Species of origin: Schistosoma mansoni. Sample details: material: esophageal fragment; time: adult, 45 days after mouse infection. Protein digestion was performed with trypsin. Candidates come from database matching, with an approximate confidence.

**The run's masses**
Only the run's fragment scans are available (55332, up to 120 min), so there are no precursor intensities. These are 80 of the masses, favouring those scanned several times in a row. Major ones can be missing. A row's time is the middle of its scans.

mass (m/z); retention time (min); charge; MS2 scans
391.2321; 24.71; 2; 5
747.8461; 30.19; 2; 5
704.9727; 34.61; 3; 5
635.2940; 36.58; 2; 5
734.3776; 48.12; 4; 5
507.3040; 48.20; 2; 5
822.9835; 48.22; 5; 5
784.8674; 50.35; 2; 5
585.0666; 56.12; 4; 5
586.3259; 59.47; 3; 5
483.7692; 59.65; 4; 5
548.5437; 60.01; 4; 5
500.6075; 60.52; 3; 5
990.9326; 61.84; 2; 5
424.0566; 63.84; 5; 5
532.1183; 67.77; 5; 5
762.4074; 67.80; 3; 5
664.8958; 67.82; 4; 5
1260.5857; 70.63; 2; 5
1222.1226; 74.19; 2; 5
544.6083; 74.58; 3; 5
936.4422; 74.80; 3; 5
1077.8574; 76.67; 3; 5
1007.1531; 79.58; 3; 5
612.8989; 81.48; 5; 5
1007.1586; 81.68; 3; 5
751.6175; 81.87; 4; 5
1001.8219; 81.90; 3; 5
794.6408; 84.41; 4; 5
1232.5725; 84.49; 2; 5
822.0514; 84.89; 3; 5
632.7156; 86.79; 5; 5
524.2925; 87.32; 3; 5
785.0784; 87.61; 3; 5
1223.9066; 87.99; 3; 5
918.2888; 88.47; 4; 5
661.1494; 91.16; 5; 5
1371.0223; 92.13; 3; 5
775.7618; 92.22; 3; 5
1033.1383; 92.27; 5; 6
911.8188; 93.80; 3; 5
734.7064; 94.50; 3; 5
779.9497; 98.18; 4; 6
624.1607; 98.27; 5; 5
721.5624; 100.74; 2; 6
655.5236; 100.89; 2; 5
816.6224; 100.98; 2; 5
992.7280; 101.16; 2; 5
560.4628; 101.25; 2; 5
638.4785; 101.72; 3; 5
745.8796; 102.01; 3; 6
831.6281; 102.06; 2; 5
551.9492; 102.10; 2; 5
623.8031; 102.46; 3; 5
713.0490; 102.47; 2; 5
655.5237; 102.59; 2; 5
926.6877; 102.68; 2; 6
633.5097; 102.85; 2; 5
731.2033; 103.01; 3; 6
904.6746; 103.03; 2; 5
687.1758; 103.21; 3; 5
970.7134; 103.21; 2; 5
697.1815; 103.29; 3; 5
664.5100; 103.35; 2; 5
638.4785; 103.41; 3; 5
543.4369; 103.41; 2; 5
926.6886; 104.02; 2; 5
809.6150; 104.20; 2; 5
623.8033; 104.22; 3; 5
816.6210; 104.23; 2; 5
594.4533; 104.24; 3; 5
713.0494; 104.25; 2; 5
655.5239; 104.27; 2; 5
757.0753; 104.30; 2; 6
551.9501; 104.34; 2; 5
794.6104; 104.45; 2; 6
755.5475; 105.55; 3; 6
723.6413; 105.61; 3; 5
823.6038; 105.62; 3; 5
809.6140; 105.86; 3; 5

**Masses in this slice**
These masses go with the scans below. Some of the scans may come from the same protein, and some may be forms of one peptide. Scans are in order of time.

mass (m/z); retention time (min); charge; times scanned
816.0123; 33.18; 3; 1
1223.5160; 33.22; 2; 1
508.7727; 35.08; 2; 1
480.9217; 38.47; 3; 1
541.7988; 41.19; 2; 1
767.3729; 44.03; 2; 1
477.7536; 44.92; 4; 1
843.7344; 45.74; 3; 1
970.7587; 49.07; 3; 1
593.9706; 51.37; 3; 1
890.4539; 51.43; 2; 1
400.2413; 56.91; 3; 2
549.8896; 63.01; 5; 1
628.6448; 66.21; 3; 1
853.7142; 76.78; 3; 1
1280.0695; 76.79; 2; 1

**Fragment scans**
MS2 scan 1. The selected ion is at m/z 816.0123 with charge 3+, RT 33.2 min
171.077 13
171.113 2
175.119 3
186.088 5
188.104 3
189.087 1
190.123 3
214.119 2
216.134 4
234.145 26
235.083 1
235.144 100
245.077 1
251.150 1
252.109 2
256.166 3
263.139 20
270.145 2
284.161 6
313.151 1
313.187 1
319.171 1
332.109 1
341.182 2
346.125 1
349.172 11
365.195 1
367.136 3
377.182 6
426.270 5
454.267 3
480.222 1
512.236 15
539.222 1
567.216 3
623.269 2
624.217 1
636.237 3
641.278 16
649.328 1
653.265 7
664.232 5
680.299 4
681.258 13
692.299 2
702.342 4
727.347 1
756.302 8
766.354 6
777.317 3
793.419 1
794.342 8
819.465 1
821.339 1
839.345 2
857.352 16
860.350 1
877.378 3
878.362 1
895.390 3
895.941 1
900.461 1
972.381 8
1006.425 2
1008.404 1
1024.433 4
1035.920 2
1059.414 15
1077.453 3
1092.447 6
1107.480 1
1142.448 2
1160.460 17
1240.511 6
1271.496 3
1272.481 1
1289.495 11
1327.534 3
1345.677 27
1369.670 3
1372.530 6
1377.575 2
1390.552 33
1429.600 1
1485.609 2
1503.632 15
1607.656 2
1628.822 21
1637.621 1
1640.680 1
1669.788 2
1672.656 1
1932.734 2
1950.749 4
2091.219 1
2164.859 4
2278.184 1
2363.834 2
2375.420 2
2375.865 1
Suggested sequence: YVNAEDNHLTETSDTDEYDSK 0.99
Fragment annotation:
TS-18 internal	171.077
NA internal	186.088
TS internal	189.087
VN internal	214.119
y2-18	216.134
y2	234.145
a2	235.144
ED internal	245.077
HL internal	251.150
NH internal	252.109
b2	263.139
DTD internal	332.109
TDE internal	346.125
y3	349.172
NHL internal	365.195
DNH internal	367.136
b3	377.182
DNHL internal	480.222
y4	512.236
y5-18	623.269
y5	641.278
y6	756.302
y7-18	839.345
y7	857.352
y8	972.381
y9	1059.414
y19^2+	1092.447
y10-18	1142.448
y10	1160.460
y11-18	1271.496
y11-17	1272.481
y11	1289.495
y12-18	1372.530
y12	1390.552
y13	1503.632
y14	1640.680

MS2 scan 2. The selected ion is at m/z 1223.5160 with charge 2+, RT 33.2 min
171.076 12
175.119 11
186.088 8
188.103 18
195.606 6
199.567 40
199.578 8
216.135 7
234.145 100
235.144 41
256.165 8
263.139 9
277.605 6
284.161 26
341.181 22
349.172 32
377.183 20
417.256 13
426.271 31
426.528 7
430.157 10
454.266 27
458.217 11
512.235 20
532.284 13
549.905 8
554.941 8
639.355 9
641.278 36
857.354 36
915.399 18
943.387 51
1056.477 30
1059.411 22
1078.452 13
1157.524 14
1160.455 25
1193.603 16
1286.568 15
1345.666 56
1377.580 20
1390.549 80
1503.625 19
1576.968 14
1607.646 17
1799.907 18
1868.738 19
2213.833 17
Same neutral mass as scan 1, at another charge and at about the same time. Shared peaks include that scan's y3, y4, y5, y7, y9, y10, y12 and y13.
Suggested sequence: YVNAEDNHLTETSDTDEYDSK 0.99
Fragment annotation:
NA internal	186.088
y2-18	216.135
y2	234.145
a2	235.144
b2	263.139
y3	349.172
b3	377.183
NAED internal	430.157
y4	512.235
y5	641.278
y7	857.354
a8	915.399
b8	943.387
b9	1056.477
y9	1059.411
b10	1157.524
y10	1160.455
b11	1286.568
y12	1390.549
y13	1503.625

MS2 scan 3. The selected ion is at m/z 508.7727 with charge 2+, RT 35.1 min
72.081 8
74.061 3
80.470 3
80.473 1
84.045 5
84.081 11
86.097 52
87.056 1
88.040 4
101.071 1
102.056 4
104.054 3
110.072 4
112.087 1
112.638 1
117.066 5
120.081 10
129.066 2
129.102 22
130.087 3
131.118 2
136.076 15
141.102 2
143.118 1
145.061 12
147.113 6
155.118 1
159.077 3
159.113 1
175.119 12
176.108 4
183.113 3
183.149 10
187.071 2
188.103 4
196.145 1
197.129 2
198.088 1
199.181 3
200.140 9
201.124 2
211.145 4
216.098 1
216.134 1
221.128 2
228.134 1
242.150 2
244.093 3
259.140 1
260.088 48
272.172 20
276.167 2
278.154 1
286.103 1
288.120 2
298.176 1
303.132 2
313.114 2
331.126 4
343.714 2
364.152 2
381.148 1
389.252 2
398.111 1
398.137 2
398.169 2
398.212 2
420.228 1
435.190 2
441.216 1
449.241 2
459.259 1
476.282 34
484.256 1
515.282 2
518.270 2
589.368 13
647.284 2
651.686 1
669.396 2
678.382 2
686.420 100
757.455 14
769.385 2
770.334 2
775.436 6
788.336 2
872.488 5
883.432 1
Suggested sequence: SGDAPISLTR 0.99
Fragment annotation:
imm. T	74.061
imm. L/I	86.097
imm. D	88.040
imm. R-17	112.087
a2	117.066
b2	145.061
DA-28 internal	159.077
y1	175.119
IS-18 internal	183.113
PI-28 internal	183.149
DA internal	187.071
IS internal	201.124
PI internal	211.145
GDA internal	244.093
y2-17	259.140
b3	260.088
y2	276.167
PIS internal	298.176
a4	303.132
b4-18	313.114
b4	331.126
y6^2+	343.714
y3	389.252
y4-17	459.259
y4	476.282
y5	589.368
y6-17	669.396
y6	686.420
y7	757.455
y8	872.488

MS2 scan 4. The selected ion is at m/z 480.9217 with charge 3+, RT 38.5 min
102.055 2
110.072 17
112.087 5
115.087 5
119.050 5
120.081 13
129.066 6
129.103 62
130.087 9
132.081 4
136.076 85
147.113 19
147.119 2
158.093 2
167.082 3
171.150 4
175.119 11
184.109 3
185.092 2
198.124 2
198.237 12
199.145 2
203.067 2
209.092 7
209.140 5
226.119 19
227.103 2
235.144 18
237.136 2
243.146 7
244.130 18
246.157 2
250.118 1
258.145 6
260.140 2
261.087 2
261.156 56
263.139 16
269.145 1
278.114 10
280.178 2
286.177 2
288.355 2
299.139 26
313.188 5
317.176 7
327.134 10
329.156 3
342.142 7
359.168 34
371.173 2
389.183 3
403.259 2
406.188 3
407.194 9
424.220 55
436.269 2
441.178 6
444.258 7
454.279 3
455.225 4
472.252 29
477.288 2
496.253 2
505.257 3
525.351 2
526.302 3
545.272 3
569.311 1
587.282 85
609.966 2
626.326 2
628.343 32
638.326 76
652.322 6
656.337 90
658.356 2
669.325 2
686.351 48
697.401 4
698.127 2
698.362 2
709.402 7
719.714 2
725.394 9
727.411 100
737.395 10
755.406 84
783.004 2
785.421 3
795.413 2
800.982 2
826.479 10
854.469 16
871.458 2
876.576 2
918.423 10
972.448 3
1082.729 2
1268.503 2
Suggested sequence: SDRLPSVVYYNK 0.99
Fragment annotation:
imm. R-17	112.087
y1-18	129.103
y1-17	130.087
imm. Y	136.076
y1	147.113
PS-18 internal	167.082
VV-28 internal	171.150
PS internal	185.092
VV internal	199.145
b2	203.067
VY-28 internal	235.144
y2-18	243.146
y2-17	244.130
YN-28 internal	250.118
y2	261.156
VY internal	263.139
YN internal	278.114
SVV internal	286.177
YY-28 internal	299.139
YY internal	327.134
b3-17	342.142
b3	359.168
y3-17	407.194
y3	424.220
YYN internal	441.178
a4	444.258
RLPS internal	454.279
b4-17	455.225
b4	472.252
y4	587.282
a6	628.343
b6-18	638.326
b6	656.337
y5-17	669.325
y5	686.351
a7	727.411
b7-18	737.395
b7	755.406
y6	785.421
a8	826.479
b8	854.469

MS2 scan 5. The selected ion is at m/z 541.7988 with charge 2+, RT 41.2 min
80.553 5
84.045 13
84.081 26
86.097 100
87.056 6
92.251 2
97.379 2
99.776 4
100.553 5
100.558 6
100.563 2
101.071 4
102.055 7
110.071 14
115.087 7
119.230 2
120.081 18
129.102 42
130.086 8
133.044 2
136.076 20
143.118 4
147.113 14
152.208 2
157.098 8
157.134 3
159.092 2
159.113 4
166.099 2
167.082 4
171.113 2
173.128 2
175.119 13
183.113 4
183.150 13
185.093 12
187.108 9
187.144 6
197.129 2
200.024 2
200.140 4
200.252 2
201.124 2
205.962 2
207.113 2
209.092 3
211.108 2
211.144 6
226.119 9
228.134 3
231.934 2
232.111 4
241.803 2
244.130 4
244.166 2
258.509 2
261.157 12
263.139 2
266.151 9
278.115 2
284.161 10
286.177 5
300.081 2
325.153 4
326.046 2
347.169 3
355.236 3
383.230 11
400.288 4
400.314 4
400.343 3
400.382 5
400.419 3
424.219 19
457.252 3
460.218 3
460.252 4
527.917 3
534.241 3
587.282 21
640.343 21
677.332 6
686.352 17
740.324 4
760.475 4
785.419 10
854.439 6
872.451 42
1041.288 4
Relative to scan 4, the neutral mass is about 358.16 Da lighter. The peaks in common include scan 4's y1, y2, y3, y4, y5 and y6.
Suggested sequence: LPSVVYYNK 0.99
Fragment annotation:
imm. K-17	84.081
imm. L/I	86.097
imm. N	87.056
y1-18	129.102
y1-17	130.086
imm. Y	136.076
y1	147.113
PS-28 internal	157.098
SV-28 internal	159.113
PS-18 internal	167.082
a2	183.150
PS internal	185.093
SV internal	187.108
b2	211.144
y2-17	244.130
y2	261.157
VY internal	263.139
PSV-18 internal	266.151
YN internal	278.115
PSV internal	284.161
SVV internal	286.177
PSVV internal	383.230
y3	424.219
y4	587.282
y5	686.352
y6	785.419
y7-18	854.439
y7	872.451

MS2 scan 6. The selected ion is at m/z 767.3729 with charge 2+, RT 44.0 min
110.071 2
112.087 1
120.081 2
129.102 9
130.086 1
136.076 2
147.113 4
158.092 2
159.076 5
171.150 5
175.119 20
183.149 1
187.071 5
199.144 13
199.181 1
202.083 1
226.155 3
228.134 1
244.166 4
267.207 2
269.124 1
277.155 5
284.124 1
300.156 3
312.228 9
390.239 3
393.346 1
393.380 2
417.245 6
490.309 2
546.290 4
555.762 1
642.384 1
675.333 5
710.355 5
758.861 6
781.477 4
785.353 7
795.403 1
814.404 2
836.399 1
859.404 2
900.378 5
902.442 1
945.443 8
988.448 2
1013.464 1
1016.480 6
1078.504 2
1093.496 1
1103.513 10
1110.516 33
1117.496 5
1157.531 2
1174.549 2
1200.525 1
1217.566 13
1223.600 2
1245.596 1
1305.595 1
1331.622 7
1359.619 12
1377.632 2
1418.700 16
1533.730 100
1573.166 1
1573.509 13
Suggested sequence: DALNSAMREELER 0.99
Fragment annotation:
imm. R-17	112.087
y1-17	158.092
a2	159.076
y1	175.119
b2	187.071
b3	300.156
y3	417.245
y4	546.290
y5	675.333
p-17^2+	758.861
y6-17	814.404
b8	859.404
y7-17	945.443
b9	988.448
y8-17	1016.480
y9-17	1103.513
b10	1117.496
y10-17	1217.566
a12	1331.622
b12	1359.619
y12	1418.700
p	1533.730
Probable second peptide in the scan: VVLLPIDGSEHAER (2+, m/z 767.92): b2 199.144, b3 312.228, y7 785.353, y8 900.378, y9 1013.464, y10 1110.516, y11 1223.600

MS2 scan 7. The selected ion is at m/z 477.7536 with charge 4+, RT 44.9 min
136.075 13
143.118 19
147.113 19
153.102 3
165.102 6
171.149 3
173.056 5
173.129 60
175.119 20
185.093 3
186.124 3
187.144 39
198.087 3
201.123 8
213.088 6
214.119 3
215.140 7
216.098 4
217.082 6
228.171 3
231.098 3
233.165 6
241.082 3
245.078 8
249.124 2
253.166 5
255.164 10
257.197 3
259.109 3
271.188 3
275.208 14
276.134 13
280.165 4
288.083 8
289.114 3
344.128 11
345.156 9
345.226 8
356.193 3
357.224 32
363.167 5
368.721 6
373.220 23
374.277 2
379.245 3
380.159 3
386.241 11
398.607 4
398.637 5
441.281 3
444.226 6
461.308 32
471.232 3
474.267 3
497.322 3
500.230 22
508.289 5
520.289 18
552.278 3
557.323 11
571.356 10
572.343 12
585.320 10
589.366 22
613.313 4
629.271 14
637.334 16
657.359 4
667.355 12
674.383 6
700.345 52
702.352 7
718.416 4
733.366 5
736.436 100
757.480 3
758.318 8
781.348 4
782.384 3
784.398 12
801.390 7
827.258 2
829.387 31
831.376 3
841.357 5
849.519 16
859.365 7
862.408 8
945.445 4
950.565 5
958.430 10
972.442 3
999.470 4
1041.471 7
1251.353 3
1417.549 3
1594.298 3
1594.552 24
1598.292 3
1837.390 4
Suggested sequence: SLRPMDEETIFQSVKK 0.99
Fragment annotation:
y1	147.113
a2	173.129
TI-28 internal	187.144
QS-18 internal	198.087
b2	201.123
ET-18 internal	213.088
TI internal	215.140
QS internal	216.098
DE-28 internal	217.082
VK internal	228.171
ET internal	231.098
DE internal	245.078
y2-18	257.197
y2	275.208
FQ internal	276.134
PMD internal	344.128
FQS-18 internal	345.156
b3	357.224
FQS internal	363.167
y6^2+	368.721
y3	374.277
y4	461.308
RPMD internal	500.230
a5	557.323
y5-18	571.356
y5-17	572.343
b5	585.320
y5	589.366
b6	700.345
y6	736.436
a7	801.390
b7	829.387
y7	849.519
y8	950.565
b8	958.430
b9-18	1041.471

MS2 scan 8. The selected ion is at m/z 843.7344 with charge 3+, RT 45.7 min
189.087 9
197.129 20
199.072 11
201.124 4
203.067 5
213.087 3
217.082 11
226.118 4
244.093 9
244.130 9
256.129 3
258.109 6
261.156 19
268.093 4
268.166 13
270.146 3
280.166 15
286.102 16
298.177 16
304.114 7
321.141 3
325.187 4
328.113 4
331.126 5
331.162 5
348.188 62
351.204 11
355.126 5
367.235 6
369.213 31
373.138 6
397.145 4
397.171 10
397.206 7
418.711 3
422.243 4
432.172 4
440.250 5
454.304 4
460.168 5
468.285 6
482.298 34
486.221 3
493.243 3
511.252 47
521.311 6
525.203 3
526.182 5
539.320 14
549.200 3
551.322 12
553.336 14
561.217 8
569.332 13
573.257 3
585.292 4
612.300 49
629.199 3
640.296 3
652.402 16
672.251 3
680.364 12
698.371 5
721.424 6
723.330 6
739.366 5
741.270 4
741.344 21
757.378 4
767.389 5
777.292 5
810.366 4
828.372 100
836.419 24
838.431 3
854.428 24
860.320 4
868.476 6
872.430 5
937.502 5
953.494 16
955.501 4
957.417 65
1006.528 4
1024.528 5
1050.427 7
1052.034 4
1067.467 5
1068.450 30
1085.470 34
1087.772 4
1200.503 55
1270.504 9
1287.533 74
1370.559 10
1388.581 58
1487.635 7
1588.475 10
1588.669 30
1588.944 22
Suggested sequence: VAPVTALSESSVTSDQESETYSNK 0.98
Fragment annotation:
TS internal	189.087
PV internal	197.129
SE-18 internal	199.072
VT internal	201.124
SD internal	203.067
SE internal	217.082
DQ internal	244.093
y2-17	244.130
y4^2+	256.129
QE internal	258.109
y2	261.156
b3	268.166
PVT-18 internal	280.166
SES-18 internal	286.102
PVT internal	298.177
SES internal	304.114
SDQ internal	331.126
y3-17	331.162
y3	348.188
DQE-18 internal	355.126
b4	367.235
APVT internal	369.213
DQE internal	373.138
TSDQ internal	432.172
SDQE internal	460.168
b5	468.285
PVTAL internal	482.298
y4-18	493.243
y4	511.252
b6-18	521.311
b6	539.320
PVTALS internal	569.332
y5	612.300
b7	652.402
b8-18	721.424
y6-18	723.330
y6	741.344
y7-18	810.366
y7	828.372
b9	868.476
b10-18	937.502
b10	955.501
y8	957.417
b11-18	1024.528
y9-18	1067.467
y9-17	1068.450
y9	1085.470
y10	1200.503
y11-17	1270.504
y11	1287.533
y12-18	1370.559
y12	1388.581

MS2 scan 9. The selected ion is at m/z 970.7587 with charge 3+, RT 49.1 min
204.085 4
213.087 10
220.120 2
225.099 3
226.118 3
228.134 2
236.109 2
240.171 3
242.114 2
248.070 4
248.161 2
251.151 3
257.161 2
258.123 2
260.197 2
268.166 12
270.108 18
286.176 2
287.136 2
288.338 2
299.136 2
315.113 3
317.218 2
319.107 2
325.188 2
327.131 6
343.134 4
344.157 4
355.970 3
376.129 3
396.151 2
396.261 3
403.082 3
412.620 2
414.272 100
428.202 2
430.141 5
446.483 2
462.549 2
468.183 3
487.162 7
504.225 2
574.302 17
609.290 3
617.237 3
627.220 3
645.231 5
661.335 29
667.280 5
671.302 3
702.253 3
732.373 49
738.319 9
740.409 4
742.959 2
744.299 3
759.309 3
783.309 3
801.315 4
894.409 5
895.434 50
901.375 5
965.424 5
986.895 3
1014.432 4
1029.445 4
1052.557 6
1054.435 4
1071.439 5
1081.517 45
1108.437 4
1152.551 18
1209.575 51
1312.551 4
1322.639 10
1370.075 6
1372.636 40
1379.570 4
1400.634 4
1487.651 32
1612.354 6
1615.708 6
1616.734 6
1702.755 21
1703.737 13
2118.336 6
Suggested sequence: GPN(deam)GC(cam)SAGVAAQHSQDYGAWYASC(cam)PGLK 0.95
Fragment annotation:
PN(deam) internal	213.087
HS internal	225.099
AGV internal	228.134
a3	242.114
C(cam)S internal	248.070
AW internal	258.123
y2	260.197
PGL internal	268.166
b3	270.108
a4	299.136
C(cam)PG internal	315.113
y3	317.218
C(cam)SA internal	319.107
b4	327.131
GC(cam)SA internal	376.129
y4-18	396.261
y4	414.272
PN(deam)GC(cam) internal	430.141
HSQD internal	468.183
b5	487.162
y5	574.302
a7	617.237
b7-18	627.220
b7	645.231
y6	661.335
b8	702.253
y7	732.373
b9-18	783.309
b9	801.315
y8	895.434
b12-17	1054.435
y9	1081.517
y10	1152.551
y11	1209.575
y26-17^2+	1370.075
y12	1372.636
y13	1487.651
y15	1702.755

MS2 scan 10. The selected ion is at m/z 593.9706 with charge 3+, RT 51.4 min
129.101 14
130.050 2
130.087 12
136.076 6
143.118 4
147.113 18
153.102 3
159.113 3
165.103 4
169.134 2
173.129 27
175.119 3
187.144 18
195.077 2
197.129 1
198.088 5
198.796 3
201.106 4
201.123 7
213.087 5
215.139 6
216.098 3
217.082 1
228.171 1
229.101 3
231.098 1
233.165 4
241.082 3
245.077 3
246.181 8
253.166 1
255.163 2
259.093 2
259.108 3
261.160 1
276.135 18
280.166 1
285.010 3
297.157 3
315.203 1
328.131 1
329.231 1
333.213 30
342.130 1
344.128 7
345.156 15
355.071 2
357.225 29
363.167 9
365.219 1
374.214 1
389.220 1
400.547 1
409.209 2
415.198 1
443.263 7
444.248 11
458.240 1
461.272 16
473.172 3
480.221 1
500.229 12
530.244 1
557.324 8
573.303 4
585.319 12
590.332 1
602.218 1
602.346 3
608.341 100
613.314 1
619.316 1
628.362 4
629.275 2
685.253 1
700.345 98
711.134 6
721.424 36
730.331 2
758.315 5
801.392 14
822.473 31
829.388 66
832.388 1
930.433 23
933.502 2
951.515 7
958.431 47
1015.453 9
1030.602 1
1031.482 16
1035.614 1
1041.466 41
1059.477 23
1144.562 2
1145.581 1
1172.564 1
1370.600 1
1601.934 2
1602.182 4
Relative to scan 7, this peptide measures about 128.10 Da lighter. The peaks in common include scan 7's b2, b3, b5, b6, b7, b8 and y1. Moved by the same mass: scan 7's y3 to 246.181 (y2 here), y4 to 333.213 (y3 here), y5 to 461.272 (y4 here), y6 to 608.341 (y5 here), y7 to 721.424 (y6 here).
Suggested sequence: SLRPMDEETIFQSVK 0.99
Fragment annotation:
y1-18	129.101
y1-17	130.087
y1	147.113
a2	173.129
TI-28 internal	187.144
TI-18 internal	197.129
QS-18 internal	198.088
PM-28 internal	201.106
b2	201.123
ET-18 internal	213.087
TI internal	215.139
QS internal	216.098
DE-28 internal	217.082
y2-18	228.171
PM internal	229.101
ET internal	231.098
IF-28 internal	233.165
EE-18 internal	241.082
DE internal	245.077
y2	246.181
EE internal	259.093
IF internal	261.160
FQ internal	276.135
y3-18	315.203
a3	329.231
y3	333.213
PMD internal	344.128
FQS-18 internal	345.156
b3	357.225
FQS internal	363.167
IFQ internal	389.220
b7^2+	415.198
y4-18	443.263
y4-17	444.248
y4	461.272
PMDE internal	473.172
RPMD internal	500.229
b9^2+	530.244
a5	557.324
b5	585.319
y5-18	590.332
y5	608.341
b6	700.345
y6	721.424
a7	801.392
y7	822.473
b7	829.388
a8	930.433
y8-18	933.502
y8	951.515
b8	958.431
a9	1031.482
b9-18	1041.466
b9	1059.477
a10	1144.562
b10	1172.564

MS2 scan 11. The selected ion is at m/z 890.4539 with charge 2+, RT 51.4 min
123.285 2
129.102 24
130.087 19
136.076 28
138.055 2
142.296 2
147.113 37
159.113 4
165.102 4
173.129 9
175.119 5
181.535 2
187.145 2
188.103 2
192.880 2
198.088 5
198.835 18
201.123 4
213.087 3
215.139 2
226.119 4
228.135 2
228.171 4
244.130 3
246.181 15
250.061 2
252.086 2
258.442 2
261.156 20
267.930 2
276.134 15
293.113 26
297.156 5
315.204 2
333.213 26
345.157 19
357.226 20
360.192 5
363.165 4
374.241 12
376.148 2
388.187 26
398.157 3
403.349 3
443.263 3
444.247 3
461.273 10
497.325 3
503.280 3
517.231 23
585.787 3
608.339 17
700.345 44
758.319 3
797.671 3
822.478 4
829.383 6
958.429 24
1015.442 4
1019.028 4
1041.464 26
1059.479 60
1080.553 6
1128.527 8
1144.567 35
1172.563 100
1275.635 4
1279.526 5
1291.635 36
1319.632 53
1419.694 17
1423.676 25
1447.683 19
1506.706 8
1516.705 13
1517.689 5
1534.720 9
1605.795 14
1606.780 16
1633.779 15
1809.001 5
Same neutral mass as scan 10, in a different charge state and at about the same time. The peaks in common include scan 10's b9, b10, y1, y2, y3, y4, y5 and y7.
Suggested sequence: SLRPMDEETIFQSVK 0.99
Fragment annotation:
y1-18	129.102
y1-17	130.087
y1	147.113
a2	173.129
TI-28 internal	187.145
b2	201.123
TI internal	215.139
y2-18	228.171
y2	246.181
FQ internal	276.134
y3-18	315.204
y3	333.213
FQS-18 internal	345.157
b3	357.226
FQS internal	363.165
y4-18	443.263
y4-17	444.247
y4	461.273
y5	608.339
b6	700.345
y7	822.478
b7	829.383
b8	958.429
b9-18	1041.464
b9	1059.479
y9	1080.553
a10	1144.567
b10	1172.563
a11	1291.635
b11	1319.632
a12	1419.694
y12	1423.676
b12	1447.683
b13-18	1516.705
b13-17	1517.689
b13	1534.720
a14	1605.795
b14	1633.779

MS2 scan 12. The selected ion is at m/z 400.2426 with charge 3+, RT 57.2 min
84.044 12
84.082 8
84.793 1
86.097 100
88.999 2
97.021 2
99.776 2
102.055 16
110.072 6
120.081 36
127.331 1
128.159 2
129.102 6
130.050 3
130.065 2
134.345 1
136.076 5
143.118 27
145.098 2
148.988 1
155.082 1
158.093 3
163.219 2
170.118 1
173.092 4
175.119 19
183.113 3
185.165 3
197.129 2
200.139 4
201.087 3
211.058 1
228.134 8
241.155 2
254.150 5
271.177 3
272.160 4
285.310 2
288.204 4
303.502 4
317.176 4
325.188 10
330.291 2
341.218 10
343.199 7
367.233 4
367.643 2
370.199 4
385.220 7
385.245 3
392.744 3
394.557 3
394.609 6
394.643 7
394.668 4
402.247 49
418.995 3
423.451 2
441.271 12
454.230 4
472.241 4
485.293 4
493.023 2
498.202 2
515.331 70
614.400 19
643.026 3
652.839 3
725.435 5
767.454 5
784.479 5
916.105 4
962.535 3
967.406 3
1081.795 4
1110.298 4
Suggested sequence: LGITAEVINLR 0.95
Fragment annotation:
imm. E-18	84.044
imm. L/I	86.097
imm. E	102.055
a2	143.118
TA-28 internal	145.098
TA-18 internal	155.082
y1-17	158.093
TA internal	173.092
y1	175.119
IN-28 internal	200.139
AE internal	201.087
IN internal	228.134
GIT-18 internal	254.150
y2-17	271.177
GIT internal	272.160
y2	288.204
INL internal	341.218
GITA internal	343.199
b4-18	367.233
y3-17	385.220
b4	385.245
y3	402.247
y4	515.331
y5	614.400
y6-18	725.435

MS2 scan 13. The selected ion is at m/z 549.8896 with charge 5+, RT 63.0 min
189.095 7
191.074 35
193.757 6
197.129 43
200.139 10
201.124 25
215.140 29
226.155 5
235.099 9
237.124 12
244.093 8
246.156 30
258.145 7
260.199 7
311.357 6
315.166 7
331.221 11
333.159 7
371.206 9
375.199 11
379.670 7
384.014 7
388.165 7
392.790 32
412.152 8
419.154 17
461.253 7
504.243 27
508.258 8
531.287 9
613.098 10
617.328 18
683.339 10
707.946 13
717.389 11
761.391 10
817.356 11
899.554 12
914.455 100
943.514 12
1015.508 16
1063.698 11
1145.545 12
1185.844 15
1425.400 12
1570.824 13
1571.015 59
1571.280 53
Suggested sequence: AKHFFITTNPLNAFKTPAELEEAR 0.90
Fragment annotation:
b2	200.139
y2	246.156
NAF internal	333.159
y3	375.199
NAFK internal	461.253
y4	504.243
y9^2+	508.258
y5	617.328
y8	914.455
y9	1015.508
y14-18	1570.824

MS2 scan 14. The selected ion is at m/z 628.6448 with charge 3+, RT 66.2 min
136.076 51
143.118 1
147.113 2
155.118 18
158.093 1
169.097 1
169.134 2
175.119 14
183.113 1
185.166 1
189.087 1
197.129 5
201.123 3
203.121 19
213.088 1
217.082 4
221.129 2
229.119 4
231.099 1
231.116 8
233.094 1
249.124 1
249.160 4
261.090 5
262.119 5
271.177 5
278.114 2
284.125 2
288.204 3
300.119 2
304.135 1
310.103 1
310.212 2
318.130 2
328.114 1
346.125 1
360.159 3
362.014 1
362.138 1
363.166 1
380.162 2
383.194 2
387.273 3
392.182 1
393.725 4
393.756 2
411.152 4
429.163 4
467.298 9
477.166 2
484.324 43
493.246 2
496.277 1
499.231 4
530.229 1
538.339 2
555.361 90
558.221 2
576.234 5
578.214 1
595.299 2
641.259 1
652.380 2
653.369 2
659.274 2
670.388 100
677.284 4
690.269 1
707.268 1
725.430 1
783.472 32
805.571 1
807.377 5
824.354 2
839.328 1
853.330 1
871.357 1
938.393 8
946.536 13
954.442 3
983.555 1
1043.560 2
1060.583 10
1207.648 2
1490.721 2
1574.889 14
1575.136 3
Suggested sequence: VMETDTFNYLDAPVLR 0.99
Fragment annotation:
imm. Y	136.076
y1-17	158.093
AP internal	169.097
PV-28 internal	169.134
y1	175.119
TD-28 internal	189.087
PV internal	197.129
LD-28 internal	201.123
a2	203.121
ET-18 internal	213.088
TD internal	217.082
TF-28 internal	221.129
LD internal	229.119
ET internal	231.099
b2	231.116
ME-28 internal	233.094
TF internal	249.124
ME internal	261.090
FN internal	262.119
y2-17	271.177
NY internal	278.114
DAP internal	284.125
y2	288.204
TDT-18 internal	300.119
PVL internal	310.212
TDT internal	318.130
ETD-18 internal	328.114
ETD internal	346.125
b3	360.159
MET internal	362.138
TFN internal	363.166
DAPV internal	383.194
y3	387.273
YLD internal	392.182
y4-17	467.298
METD internal	477.166
y4	484.324
y5-17	538.339
y5	555.361
b5-18	558.221
b5	576.234
y6-18	652.380
y6-17	653.369
b6-18	659.274
y6	670.388
b6	677.284
y7	783.472
b7	824.354
b8	938.393
y8	946.536
y9-17	1043.560
y9	1060.583
y10	1207.648

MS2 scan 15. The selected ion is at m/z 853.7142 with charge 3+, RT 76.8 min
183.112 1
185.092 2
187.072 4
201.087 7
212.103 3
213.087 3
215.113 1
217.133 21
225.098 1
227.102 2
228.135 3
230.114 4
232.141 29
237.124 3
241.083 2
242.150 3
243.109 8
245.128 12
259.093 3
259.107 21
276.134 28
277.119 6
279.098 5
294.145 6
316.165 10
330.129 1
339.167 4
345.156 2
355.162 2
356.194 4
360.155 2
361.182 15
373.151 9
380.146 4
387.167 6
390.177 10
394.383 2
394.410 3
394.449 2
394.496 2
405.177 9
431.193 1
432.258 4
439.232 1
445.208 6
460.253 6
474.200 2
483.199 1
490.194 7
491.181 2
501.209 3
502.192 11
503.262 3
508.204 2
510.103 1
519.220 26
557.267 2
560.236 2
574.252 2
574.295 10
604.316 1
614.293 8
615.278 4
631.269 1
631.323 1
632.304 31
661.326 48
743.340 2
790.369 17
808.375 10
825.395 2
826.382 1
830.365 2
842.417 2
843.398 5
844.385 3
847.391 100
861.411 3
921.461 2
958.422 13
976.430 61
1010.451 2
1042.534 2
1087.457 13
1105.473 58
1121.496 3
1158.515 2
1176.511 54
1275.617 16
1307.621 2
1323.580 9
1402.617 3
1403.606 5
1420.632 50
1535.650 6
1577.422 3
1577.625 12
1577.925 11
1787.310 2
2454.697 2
Suggested sequence: (ac)-SFQNLQTYDPFAEEGESNVEGR 0.99
Fragment annotation:
DP-28 internal	185.092
EG internal	187.072
AE internal	201.087
QT-18 internal	212.103
DP internal	213.087
y2-17	215.113
PF-28 internal	217.133
NL internal	228.135
QT internal	230.114
y2	232.141
EE-18 internal	241.083
LQ internal	242.150
QN internal	243.109
PF internal	245.128
EE internal	259.093
b2-18	259.107
FQ internal	276.134
b2	277.119
YD internal	279.098
PFA internal	316.165
AEE internal	330.129
QNL internal	356.194
DPF internal	360.155
y3	361.182
TYD internal	380.146
b3-18	387.167
FQN internal	390.177
b3	405.177
DPFA internal	431.193
PFAE internal	445.208
y4	460.253
b4-18	501.209
b4-17	502.192
FQNL internal	503.262
QTYD internal	508.204
b4	519.220
y5-17	557.267
PFAEE internal	574.252
y5	574.295
b5-18	614.293
b5-17	615.278
PFAEEG internal	631.269
b5	632.304
y6	661.326
b6-17	743.340
y7	790.369
y8-17	830.365
b7-18	843.398
b7-17	844.385
y8	847.391
b7	861.411
y9-18	958.422
y9	976.430
y10-18	1087.457
y10	1105.473
b9-18	1121.496
y11	1176.511
y12	1323.580
y13-18	1402.617
y13-17	1403.606
y13	1420.632
y14	1535.650

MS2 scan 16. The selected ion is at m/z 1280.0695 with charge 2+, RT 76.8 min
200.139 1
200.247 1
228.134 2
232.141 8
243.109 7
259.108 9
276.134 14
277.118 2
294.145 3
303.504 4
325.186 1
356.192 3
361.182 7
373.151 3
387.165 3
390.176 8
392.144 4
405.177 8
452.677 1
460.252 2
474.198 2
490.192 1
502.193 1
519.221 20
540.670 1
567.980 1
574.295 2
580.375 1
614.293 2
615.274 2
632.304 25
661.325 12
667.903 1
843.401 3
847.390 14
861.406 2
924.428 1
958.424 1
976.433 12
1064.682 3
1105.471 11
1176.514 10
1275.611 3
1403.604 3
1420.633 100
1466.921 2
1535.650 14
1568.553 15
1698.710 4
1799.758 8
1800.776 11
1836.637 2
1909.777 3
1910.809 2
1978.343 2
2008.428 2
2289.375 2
Same neutral mass as scan 15, in a different charge state and at about the same time. Recurring here: that scan's y5, y6, y8, y9, y10, y11, y13 and y14.
Suggested sequence: (ac)-SFQNLQTYDPFAEEGESNVEGR 0.99
Fragment annotation:
NL-28 internal	200.139
NL internal	228.134
y2	232.141
QN internal	243.109
b2-18	259.108
FQ internal	276.134
b2	277.118
QNL internal	356.192
y3	361.182
b3-18	387.165
FQN internal	390.176
b3	405.177
y4	460.252
b4-17	502.193
b4	519.221
y5	574.295
b5-18	614.293
b5-17	615.274
b5	632.304
y6	661.325
b7-18	843.401
y8	847.390
b7	861.406
y9-18	958.424
y9	976.433
y10	1105.471
y11	1176.514
y13-17	1403.604
y13	1420.633
y14	1535.650
y15	1698.710
y16	1799.758
y16 M+1	1800.776
y17-17	1910.809

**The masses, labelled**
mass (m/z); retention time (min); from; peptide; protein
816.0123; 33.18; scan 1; YVNAEDNHLTETSDTDEYDSK; Single-stranded DNA-binding protein (A0A3Q0KDA2)
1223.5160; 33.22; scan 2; YVNAEDNHLTETSDTDEYDSK; Single-stranded DNA-binding protein (A0A3Q0KDA2)
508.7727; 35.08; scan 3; SGDAPISLTR; Sidoreflexin (A0A5K4EZF7)
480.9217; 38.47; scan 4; SDRLPSVVYYNK; Sidoreflexin (A0A5K4EZF7)
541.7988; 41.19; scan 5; LPSVVYYNK; Sidoreflexin (A0A5K4EZF7)
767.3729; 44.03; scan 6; DALNSAMREELER; Pyruvate dehydrogenase E1 component subunit beta (A0A3Q0KBK2)
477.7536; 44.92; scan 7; SLRPMDEETIFQSVKK; Pyruvate dehydrogenase E1 component subunit beta (A0A3Q0KBK2)
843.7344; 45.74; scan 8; VAPVTALSESSVTSDQESETYSNK; Single-stranded DNA-binding protein (A0A3Q0KDA2)
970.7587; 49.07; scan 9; GPN(deam)GC(cam)SAGVAAQHSQDYGAWYASC(cam)PGLK; Pyruvate dehydrogenase E1 component subunit beta (A0A3Q0KBK2)
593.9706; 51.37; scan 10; SLRPMDEETIFQSVK; Pyruvate dehydrogenase E1 component subunit beta (A0A3Q0KBK2)
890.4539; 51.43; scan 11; SLRPMDEETIFQSVK; Pyruvate dehydrogenase E1 component subunit beta (A0A3Q0KBK2)
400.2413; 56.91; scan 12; LGITAEVINLR; Pyruvate dehydrogenase E1 component subunit beta (A0A3Q0KBK2)
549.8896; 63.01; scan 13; AKHFFITTNPLNAFKTPAELEEAR; Sidoreflexin (A0A5K4EZF7)
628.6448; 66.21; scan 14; VMETDTFNYLDAPVLR; Pyruvate dehydrogenase E1 component subunit beta (A0A3Q0KBK2)
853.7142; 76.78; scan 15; (ac)-SFQNLQTYDPFAEEGESNVEGR; Translation factor sui1, putative (G4LUB6)
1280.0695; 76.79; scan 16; (ac)-SFQNLQTYDPFAEEGESNVEGR; Translation factor sui1, putative (G4LUB6)

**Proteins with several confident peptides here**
- Scans 1, 2 and 8: 2 peptides of Single-stranded DNA-binding protein (A0A3Q0KDA2). These scans cover residues 22-45 and 90-110 of its 192 residues.
- Scans 3, 4, 5 and 13: 4 peptides of Sidoreflexin (A0A5K4EZF7). These scans cover residues 30-53, 142-151 and 316-327 of its 329 residues.
- Scans 6, 7, 9, 10, 11, 12 and 14: 6 peptides of Pyruvate dehydrogenase E1 component subunit beta (A0A3Q0KBK2). These scans cover residues 38-50, 147-174, 260-286 and 310-325 of its 361 residues.